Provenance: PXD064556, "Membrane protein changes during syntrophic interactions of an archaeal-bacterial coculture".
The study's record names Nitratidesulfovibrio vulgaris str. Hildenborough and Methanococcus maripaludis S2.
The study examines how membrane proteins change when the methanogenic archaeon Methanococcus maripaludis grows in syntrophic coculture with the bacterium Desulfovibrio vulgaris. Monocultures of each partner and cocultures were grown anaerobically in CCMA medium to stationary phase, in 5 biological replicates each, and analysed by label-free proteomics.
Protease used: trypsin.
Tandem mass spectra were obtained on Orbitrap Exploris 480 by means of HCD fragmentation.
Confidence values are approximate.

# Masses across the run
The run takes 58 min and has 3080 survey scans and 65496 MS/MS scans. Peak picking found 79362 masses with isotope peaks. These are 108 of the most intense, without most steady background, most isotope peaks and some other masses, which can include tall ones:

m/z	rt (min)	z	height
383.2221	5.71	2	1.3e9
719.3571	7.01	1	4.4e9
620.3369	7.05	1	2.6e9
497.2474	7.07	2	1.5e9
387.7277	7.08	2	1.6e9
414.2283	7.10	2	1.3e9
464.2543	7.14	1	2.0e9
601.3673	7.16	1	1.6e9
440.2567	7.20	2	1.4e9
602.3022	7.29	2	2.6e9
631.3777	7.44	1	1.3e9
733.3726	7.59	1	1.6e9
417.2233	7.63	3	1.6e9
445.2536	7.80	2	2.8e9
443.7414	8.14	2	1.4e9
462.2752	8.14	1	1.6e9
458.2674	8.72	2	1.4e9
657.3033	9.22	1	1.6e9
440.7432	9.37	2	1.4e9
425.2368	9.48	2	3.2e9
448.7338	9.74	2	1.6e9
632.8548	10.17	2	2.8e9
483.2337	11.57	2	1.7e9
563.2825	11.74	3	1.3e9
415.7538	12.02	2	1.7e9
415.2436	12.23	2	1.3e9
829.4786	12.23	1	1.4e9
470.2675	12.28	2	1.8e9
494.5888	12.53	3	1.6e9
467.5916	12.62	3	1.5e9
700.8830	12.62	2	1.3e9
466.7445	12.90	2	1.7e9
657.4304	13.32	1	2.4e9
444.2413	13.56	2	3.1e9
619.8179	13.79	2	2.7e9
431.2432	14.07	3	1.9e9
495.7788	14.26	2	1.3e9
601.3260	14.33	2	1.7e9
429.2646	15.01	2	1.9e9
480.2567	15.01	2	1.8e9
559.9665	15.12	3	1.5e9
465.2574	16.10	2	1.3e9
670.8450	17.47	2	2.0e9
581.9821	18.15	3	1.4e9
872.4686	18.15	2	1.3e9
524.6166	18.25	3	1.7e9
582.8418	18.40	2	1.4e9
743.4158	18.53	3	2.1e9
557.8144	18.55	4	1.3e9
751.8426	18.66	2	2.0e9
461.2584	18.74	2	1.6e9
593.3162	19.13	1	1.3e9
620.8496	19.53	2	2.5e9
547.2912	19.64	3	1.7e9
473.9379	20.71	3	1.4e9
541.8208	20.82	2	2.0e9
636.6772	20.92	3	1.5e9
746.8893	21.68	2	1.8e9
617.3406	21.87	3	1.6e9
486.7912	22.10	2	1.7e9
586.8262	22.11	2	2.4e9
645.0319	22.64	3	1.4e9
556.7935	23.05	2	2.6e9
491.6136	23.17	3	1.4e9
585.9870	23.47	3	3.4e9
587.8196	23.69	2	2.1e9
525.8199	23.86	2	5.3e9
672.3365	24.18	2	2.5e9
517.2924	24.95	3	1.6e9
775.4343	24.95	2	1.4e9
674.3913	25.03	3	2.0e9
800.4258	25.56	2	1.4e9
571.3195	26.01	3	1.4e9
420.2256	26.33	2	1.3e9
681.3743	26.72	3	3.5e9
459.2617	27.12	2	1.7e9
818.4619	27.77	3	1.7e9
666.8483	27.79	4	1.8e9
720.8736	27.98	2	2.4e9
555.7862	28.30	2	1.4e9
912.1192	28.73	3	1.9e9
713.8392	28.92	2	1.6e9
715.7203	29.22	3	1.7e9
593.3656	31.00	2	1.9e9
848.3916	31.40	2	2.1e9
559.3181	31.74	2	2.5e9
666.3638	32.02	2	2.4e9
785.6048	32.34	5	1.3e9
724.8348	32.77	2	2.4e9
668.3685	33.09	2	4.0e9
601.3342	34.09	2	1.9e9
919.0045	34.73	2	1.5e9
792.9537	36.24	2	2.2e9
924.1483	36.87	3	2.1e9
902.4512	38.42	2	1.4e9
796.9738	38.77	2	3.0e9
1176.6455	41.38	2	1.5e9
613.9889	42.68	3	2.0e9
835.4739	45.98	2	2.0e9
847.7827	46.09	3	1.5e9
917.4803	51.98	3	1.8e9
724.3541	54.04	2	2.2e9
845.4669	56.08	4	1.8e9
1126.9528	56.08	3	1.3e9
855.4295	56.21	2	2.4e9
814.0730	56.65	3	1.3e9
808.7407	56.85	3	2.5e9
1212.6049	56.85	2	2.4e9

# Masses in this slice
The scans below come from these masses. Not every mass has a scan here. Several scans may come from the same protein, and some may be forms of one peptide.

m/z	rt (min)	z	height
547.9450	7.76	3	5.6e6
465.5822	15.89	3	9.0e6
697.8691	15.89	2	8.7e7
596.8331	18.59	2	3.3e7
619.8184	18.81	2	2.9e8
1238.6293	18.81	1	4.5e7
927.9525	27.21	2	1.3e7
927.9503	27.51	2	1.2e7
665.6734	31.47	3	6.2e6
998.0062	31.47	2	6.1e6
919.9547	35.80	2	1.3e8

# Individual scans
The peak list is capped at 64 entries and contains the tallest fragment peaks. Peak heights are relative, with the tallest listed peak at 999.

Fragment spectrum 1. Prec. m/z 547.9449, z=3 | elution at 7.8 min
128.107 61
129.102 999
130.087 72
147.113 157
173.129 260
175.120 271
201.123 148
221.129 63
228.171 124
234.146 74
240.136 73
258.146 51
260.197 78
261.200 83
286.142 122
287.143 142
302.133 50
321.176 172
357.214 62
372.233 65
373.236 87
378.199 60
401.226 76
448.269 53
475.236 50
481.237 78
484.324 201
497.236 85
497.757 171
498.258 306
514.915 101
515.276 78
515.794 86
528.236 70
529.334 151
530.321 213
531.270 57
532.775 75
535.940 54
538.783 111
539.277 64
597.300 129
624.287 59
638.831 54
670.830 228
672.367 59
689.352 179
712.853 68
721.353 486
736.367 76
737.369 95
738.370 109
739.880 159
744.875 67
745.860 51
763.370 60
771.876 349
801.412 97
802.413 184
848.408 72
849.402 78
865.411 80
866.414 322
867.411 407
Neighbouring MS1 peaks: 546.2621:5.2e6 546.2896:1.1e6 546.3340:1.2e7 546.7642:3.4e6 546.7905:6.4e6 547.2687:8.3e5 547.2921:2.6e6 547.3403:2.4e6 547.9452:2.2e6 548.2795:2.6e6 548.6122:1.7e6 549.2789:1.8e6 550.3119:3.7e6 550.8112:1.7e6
Labelled peaks:
  147.113 y1
  532.775 y8++
  597.300 y9++
  670.830 y10++
  721.353 y11++
  481.237 y11+++
  771.876 y12++
  201.123 b2
  129.102 y1-H2O
  130.087 y1-NH3
  258.146 y2-NH3
  638.831 y10-CH4SO++
  739.880 y12-CH4SO++
  763.370 y12-NH3++
  689.352 b6-NH3
  173.129 a2
Sequence: VTTFEKQEEKM(+15.99)QK, almost certain
From: Prefoldin subunit beta (pfdB, Q6M0M5)

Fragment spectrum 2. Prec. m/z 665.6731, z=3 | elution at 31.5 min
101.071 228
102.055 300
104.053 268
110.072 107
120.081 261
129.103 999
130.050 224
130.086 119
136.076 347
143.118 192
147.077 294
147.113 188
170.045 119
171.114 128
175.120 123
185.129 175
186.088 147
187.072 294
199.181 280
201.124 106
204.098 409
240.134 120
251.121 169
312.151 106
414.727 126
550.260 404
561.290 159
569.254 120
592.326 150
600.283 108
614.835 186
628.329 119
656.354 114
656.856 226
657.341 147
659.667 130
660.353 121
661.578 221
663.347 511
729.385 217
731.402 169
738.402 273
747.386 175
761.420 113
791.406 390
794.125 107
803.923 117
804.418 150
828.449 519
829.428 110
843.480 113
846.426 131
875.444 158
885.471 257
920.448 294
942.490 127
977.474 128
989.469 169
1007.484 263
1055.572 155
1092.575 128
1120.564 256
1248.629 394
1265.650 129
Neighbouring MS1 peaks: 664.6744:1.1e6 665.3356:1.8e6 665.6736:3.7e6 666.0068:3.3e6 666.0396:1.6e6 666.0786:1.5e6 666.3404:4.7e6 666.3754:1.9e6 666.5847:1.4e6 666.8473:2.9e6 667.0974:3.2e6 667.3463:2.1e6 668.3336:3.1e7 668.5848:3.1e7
Labelled peaks:
  147.077 y1
  204.098 y2
  747.386 y7
  875.444 y8
  550.260 b4
  663.347 b5
  791.406 b6
  920.448 b7
  1007.484 b8
  1120.564 b9
  1248.629 b10
  738.402 b12++
  803.923 b13++
  130.050 y1-NH3
  186.088 y2-H2O
  187.072 y2-NH3
  829.428 y15-H2O++
  989.469 b8-H2O
  729.385 b12-H2O++
  1092.575 a9
  659.667 prec-H2O+++
  201.124 SL internal
  101.071 immonium Q
  102.055 immonium E
  104.053 immonium M
  136.076 immonium Y
  804.418 b13++ isotope
Sequence: RYTELQESLQKVMGQGQ, almost certain
From: Prefoldin subunit beta (pfdB, Q6M0M5)

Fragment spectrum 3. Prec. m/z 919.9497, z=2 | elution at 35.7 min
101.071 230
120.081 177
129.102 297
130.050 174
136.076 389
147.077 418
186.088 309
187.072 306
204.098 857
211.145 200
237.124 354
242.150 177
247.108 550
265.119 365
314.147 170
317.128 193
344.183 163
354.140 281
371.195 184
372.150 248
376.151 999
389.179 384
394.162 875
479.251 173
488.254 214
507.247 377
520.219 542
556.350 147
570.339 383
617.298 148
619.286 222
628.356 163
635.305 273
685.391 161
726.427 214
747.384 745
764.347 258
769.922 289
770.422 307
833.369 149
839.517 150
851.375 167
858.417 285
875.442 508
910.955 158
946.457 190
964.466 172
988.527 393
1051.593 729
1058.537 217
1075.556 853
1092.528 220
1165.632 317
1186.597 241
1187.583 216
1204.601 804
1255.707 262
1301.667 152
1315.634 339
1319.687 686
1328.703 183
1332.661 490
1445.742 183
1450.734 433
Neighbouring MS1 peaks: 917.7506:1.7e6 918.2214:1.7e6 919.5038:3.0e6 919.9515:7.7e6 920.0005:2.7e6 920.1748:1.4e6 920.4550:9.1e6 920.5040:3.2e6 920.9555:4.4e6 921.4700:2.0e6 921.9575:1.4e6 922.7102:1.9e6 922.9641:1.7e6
Compared with scan 2, this peptide measures about 156.11 Da lighter. The peaks in common include scan 2's y1, y2, y7 and y8. Moved by the same mass: that scan's b5 to 507.247 (b4 here), b6 to 635.305 (b5 here), b7 to 764.347 (b6 here), b8 to 851.375 (b7 here), b9 to 964.466 (b8 here).
Labelled peaks:
  147.077 y1
  204.098 y2
  389.179 y4
  520.219 y5
  619.286 y6
  747.384 y7
  875.442 y8
  988.527 y9
  1075.556 y10
  1204.601 y11
  1332.661 y12
  1445.742 y13
  265.119 b2
  394.162 b3
  507.247 b4
  635.305 b5
  764.347 b6
  851.375 b7
  964.466 b8
  1092.528 b9
  1319.687 b11
  1450.734 b12
  130.050 y1-NH3
  187.072 y2-NH3
  314.147 y3-H2O
  372.150 y4-NH3
  858.417 y8-NH3
  1058.537 y10-NH3
  1186.597 y11-H2O
  1187.583 y11-NH3
  1315.634 y12-NH3
  247.108 b2-H2O
  376.151 b3-H2O
  617.298 b5-H2O
  833.369 b7-H2O
  946.457 b8-H2O
  1301.667 b11-H2O
  237.124 a2
  479.251 a4
  910.955 prec-H2O++
  242.150 LQ internal
  317.128 MGQ internal
  344.183 TEL internal
  371.195 ELQ internal
  101.071 immonium Q
  136.076 immonium Y
Sequence: YTELQESLQKVMGQGQ, almost certain
From: Prefoldin subunit beta (pfdB, Q6M0M5)
Another precursor seems to contribute: QGIPLYNPDIGVPLGQR, 2+, precursor 919.01. Ions: b2 186.088, y5 570.339, y7 726.427, y8 839.517, y10 1051.593, y11 1165.632, y12 1328.703

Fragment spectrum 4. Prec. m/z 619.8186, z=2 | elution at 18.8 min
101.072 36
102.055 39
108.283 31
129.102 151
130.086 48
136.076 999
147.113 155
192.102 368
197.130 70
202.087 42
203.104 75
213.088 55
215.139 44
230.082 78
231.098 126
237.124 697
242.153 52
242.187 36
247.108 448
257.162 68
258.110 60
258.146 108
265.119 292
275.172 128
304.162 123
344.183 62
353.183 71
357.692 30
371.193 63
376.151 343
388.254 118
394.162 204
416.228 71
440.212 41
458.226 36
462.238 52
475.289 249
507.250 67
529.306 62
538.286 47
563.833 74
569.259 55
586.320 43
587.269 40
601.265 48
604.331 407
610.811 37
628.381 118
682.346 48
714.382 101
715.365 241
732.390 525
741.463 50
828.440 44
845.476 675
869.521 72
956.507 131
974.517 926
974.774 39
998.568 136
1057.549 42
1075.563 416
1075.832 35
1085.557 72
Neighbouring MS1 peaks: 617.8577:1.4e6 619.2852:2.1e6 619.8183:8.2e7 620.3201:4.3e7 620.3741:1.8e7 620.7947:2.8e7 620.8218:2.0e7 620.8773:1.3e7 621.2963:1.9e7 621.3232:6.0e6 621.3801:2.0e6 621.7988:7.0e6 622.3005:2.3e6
Relative to scan 3, the neutral mass is about 600.26 Da lighter. Shared peaks include that scan's b2, b3 and b4. Shifted by that mass: scan 3's y8 to 275.172 (y2 here), y9 to 388.254 (y3 here), y10 to 475.289 (y4 here), y11 to 604.331 (y5 here), y12 to 732.390 (y6 here).
Labelled peaks:
  147.113 y1
  275.172 y2
  388.254 y3
  475.289 y4
  604.331 y5
  732.390 y6
  845.476 y7
  974.517 y8
  1075.563 y9
  538.286 y9++
  265.119 b2
  394.162 b3
  507.250 b4
  129.102 y1-H2O
  130.086 y1-NH3
  257.162 y2-H2O
  258.146 y2-NH3
  586.320 y5-H2O
  714.382 y6-H2O
  715.365 y6-NH3
  357.692 y6-H2O++
  828.440 y7-NH3
  956.507 y8-H2O
  1057.549 y9-H2O
  247.108 b2-H2O
  376.151 b3-H2O
  237.124 a2
  610.811 prec-H2O++
  203.104 TE-CO internal
  213.088 TE-H2O internal
  231.098 TE internal
  258.110 QE internal
  344.183 TEL internal
  353.183 ELQ-H2O internal
  371.193 ELQ internal
  458.226 LQES internal
  101.072 immonium Q
  102.055 immonium E
  136.076 immonium Y
Sequence: YTELQESLQK, almost certain
From: Prefoldin subunit beta (pfdB, Q6M0M5)
Another precursor seems to contribute: LKEQIVLPSGR, 2+, precursor 620.38. Ions: b2 242.187, y4 416.228, y5 529.306, y6 628.381, y7 741.463, y8 869.521, y9 998.568

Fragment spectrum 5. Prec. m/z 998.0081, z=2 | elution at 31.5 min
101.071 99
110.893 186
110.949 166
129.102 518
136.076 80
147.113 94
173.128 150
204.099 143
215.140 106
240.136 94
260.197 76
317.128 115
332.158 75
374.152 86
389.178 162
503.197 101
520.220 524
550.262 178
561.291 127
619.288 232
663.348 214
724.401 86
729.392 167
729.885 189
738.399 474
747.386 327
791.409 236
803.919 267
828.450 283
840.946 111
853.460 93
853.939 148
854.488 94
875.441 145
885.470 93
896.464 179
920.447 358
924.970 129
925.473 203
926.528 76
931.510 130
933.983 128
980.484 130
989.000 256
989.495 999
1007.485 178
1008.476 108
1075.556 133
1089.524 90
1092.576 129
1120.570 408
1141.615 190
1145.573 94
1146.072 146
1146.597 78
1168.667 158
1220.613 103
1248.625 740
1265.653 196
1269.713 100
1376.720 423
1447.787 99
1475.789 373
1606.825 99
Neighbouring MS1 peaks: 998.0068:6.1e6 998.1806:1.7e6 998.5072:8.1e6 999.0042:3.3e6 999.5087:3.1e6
Same neutral mass as scan 2, at another charge and at about the same time. Recurring here: that scan's b8, b9, b10, b12++, b13++, y2, y7 and y8.
Labelled peaks:
  204.099 y2
  332.158 y3
  389.178 y4
  520.220 y5
  619.288 y6
  747.386 y7
  875.441 y8
  1075.556 y10
  550.262 b4
  663.348 b5
  791.409 b6
  920.447 b7
  1007.485 b8
  1120.570 b9
  1248.625 b10
  1376.720 b11
  1475.789 b12
  738.399 b12++
  1606.825 b13
  803.919 b13++
  896.464 b15++
  924.970 b16++
  503.197 y5-NH3
  729.392 b12-H2O++
  729.885 b12-NH3++
  1092.576 a9
  1447.787 a12
  989.000 prec-H2O++
  989.495 prec-NH3++
  317.128 MGQ internal
  374.152 MGQG internal
  101.071 immonium Q
  136.076 immonium Y
  925.473 b16++ isotope
Sequence: RYTELQESLQKVMGQGQ, almost certain
From: Prefoldin subunit beta (pfdB, Q6M0M5)

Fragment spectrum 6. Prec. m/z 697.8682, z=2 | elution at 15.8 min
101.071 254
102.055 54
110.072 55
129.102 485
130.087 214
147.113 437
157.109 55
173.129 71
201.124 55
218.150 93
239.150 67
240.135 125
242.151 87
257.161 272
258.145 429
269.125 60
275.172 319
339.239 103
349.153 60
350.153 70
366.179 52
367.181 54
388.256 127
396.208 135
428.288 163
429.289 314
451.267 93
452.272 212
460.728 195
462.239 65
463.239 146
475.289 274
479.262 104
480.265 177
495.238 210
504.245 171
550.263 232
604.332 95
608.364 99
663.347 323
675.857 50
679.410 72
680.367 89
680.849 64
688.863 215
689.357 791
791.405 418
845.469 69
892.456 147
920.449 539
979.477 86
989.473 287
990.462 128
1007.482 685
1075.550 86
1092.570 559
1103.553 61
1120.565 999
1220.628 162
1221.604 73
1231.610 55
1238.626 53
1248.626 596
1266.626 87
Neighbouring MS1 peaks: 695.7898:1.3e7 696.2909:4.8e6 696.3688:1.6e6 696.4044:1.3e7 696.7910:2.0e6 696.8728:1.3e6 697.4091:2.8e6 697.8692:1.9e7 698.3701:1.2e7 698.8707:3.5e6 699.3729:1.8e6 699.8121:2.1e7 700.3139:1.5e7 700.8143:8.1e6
Compared with scan 4, the neutral mass is about 156.10 Da heavier. The peaks in common include scan 4's y1, y2, y3, y4, y5 and y7. Shifted by that mass: scan 4's b3 to 550.263 (b4 here), b4 to 663.347 (b5 here).
Labelled peaks:
  147.113 y1
  275.172 y2
  388.256 y3
  475.289 y4
  604.332 y5
  845.469 y7
  1238.626 y10
  550.263 b4
  663.347 b5
  791.405 b6
  396.208 b6++
  920.449 b7
  460.728 b7++
  1007.482 b8
  504.245 b8++
  1120.565 b9
  1248.626 b10
  129.102 y1-H2O
  130.087 y1-NH3
  257.161 y2-H2O
  258.145 y2-NH3
  1220.628 y10-H2O
  1221.604 y10-NH3
  989.473 b8-H2O
  990.462 b8-NH3
  495.238 b8-H2O++
  892.456 a7
  1092.570 a9
  688.863 prec-H2O++
  689.357 prec-NH3++
  173.129 SL-CO internal
  201.124 SL internal
  242.151 LQ internal
  101.071 immonium Q
  102.055 immonium E
Sequence: RYTELQESLQK, almost certain
From: Prefoldin subunit beta (pfdB, Q6M0M5)

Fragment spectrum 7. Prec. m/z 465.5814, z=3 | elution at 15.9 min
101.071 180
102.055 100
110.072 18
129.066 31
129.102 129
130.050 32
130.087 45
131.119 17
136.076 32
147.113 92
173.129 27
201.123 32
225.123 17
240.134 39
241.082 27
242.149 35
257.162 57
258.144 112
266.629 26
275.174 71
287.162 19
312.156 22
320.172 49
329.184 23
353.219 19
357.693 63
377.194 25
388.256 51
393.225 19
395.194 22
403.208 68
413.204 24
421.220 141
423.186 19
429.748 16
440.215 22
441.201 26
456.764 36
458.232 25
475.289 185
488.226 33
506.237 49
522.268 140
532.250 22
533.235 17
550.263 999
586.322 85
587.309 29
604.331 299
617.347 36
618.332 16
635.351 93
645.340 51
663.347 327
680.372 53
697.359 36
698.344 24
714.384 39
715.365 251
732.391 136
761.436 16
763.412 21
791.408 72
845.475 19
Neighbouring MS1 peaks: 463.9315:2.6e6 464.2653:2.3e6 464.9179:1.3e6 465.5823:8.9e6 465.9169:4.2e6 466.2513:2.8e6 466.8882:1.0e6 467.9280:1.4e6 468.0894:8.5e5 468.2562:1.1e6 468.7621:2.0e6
The same neutral mass as scan 6, at another charge and at about the same time. The peaks in common include that scan's b5, b6, y1, y2, y3, y4, y5 and y7.
Labelled peaks:
  147.113 y1
  275.174 y2
  388.256 y3
  475.289 y4
  604.331 y5
  732.391 y6
  845.475 y7
  320.172 b2
  421.220 b3
  550.263 b4
  663.347 b5
  791.408 b6
  129.102 y1-H2O
  130.087 y1-NH3
  257.162 y2-H2O
  258.144 y2-NH3
  586.322 y5-H2O
  587.309 y5-NH3
  714.384 y6-H2O
  715.365 y6-NH3
  357.693 y6-H2O++
  403.208 b3-H2O
  532.250 b4-H2O
  533.235 b4-NH3
  266.629 b4-H2O++
  645.340 b5-H2O
  393.225 a3
  522.268 a4
  635.351 a5
  763.412 a6
  173.129 SL-CO internal
  201.123 SL internal
  242.149 LQ internal
  329.184 SLQ internal
  101.071 immonium Q
  102.055 immonium E
  136.076 immonium Y
Sequence: RYTELQESLQK, almost certain
From: Prefoldin subunit beta (pfdB, Q6M0M5)

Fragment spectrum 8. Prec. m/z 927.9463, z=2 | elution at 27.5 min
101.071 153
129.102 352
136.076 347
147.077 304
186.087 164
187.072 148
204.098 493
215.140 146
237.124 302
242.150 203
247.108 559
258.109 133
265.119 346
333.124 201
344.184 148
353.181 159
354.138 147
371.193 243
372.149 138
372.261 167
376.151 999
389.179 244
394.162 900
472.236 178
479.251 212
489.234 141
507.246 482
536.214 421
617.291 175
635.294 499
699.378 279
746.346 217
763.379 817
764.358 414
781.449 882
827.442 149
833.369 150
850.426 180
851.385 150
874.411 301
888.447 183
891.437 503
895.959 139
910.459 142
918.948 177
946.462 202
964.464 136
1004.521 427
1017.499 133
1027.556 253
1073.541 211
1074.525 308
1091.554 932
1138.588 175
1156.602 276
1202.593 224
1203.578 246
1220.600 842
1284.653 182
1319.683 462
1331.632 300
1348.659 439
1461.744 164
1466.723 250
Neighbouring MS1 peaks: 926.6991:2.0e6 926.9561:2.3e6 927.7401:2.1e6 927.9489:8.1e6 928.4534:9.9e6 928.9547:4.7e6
Against scan 3, the neutral mass is about 15.99 Da heavier. Recurring here: that scan's b3, b4, b7, b8, b11, y1, y2 and y4. Shifted by that mass: that scan's b12 to 1466.723, y5 to 536.214, y7 to 763.379, y8 to 891.437, y9 to 1004.521.
Labelled peaks:
  147.077 y1
  204.098 y2
  389.179 y4
  536.214 y5
  763.379 y7
  891.437 y8
  1004.521 y9
  1091.554 y10
  1348.659 y12
  1461.744 y13
  265.119 b2
  394.162 b3
  507.246 b4
  851.385 b7
  964.464 b8
  1319.683 b11
  1466.723 b12
  186.087 y2-H2O
  187.072 y2-NH3
  372.149 y4-NH3
  699.378 y7-CH4SO
  827.442 y8-CH4SO
  874.411 y8-NH3
  1027.556 y10-CH4SO
  1073.541 y10-H2O
  1156.602 y11-CH4SO
  1284.653 y12-CH4SO
  1331.632 y12-NH3
  247.108 b2-H2O
  376.151 b3-H2O
  489.234 b4-H2O
  617.291 b5-H2O
  833.369 b7-H2O
  946.462 b8-H2O
  237.124 a2
  479.251 a4
  918.948 prec-H2O++
  242.150 LQ internal
  258.109 QE internal
  333.124 M(+15.99)GQ internal
  344.184 TEL internal
  353.181 ELQ-H2O internal
  371.193 ELQ internal
  101.071 immonium Q
  136.076 immonium Y
Sequence: YTELQESLQKVM(+15.99)GQGQ, highly likely
From: Prefoldin subunit beta (pfdB, Q6M0M5)

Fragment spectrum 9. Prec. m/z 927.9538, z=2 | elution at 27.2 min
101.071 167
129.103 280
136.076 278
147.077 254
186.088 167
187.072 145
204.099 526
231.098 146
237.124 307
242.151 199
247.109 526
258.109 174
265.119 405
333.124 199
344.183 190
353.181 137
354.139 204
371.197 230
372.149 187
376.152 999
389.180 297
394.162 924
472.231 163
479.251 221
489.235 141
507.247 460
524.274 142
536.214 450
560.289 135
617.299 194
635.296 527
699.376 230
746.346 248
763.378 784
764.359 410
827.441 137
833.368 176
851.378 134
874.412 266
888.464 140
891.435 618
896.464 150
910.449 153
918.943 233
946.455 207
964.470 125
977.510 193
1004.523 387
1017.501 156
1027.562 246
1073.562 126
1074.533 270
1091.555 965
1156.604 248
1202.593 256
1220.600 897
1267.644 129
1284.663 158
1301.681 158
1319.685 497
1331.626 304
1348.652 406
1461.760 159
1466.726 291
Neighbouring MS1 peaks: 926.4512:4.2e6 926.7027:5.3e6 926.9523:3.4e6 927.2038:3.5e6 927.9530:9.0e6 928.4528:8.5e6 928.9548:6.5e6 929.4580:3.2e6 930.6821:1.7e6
The same precursor as scan 8 and at about the same time. Recurring here: that scan's y2, y4, y5, y7, y8, y9, y10 and y12.
Labelled peaks:
  147.077 y1
  204.099 y2
  389.180 y4
  536.214 y5
  763.378 y7
  891.435 y8
  1004.523 y9
  1091.555 y10
  1348.652 y12
  265.119 b2
  394.162 b3
  507.247 b4
  851.378 b7
  964.470 b8
  1319.685 b11
  1466.726 b12
  186.088 y2-H2O
  187.072 y2-NH3
  372.149 y4-NH3
  699.376 y7-CH4SO
  827.441 y8-CH4SO
  874.412 y8-NH3
  1027.562 y10-CH4SO
  1074.533 y10-NH3
  1156.604 y11-CH4SO
  1284.663 y12-CH4SO
  1331.626 y12-NH3
  247.109 b2-H2O
  376.152 b3-H2O
  489.235 b4-H2O
  617.299 b5-H2O
  746.346 b6-H2O
  833.368 b7-H2O
  946.455 b8-H2O
  1301.681 b11-H2O
  237.124 a2
  479.251 a4
  918.943 prec-H2O++
  231.098 TE internal
  242.151 LQ internal
  258.109 QE internal
  333.124 M(+15.99)GQ internal
  344.183 TEL internal
  101.071 immonium Q
  136.076 immonium Y
Sequence: YTELQESLQKVM(+15.99)GQGQ, almost certain
From: Prefoldin subunit beta (pfdB, Q6M0M5)

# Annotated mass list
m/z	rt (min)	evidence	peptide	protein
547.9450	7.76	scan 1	VTTFEKQEEKM(+15.99)QK	pfdB
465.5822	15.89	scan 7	RYTELQESLQK	pfdB
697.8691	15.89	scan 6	RYTELQESLQK	pfdB
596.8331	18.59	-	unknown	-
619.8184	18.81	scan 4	YTELQESLQK	pfdB
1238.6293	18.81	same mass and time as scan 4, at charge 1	YTELQESLQK	pfdB
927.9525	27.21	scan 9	YTELQESLQKVM(+15.99)GQGQ	pfdB
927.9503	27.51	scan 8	YTELQESLQKVM(+15.99)GQGQ	pfdB
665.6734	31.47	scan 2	RYTELQESLQKVMGQGQ	pfdB
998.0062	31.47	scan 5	RYTELQESLQKVMGQGQ	pfdB
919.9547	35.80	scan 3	YTELQESLQKVMGQGQ	pfdB

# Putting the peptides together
- Scans 1, 2, 3, 4, 5, 6, 7, 8 and 9: 5 peptides of Prefoldin subunit beta (pfdB, Q6M0M5). These scans cover residues 84-113 of its 113 residues.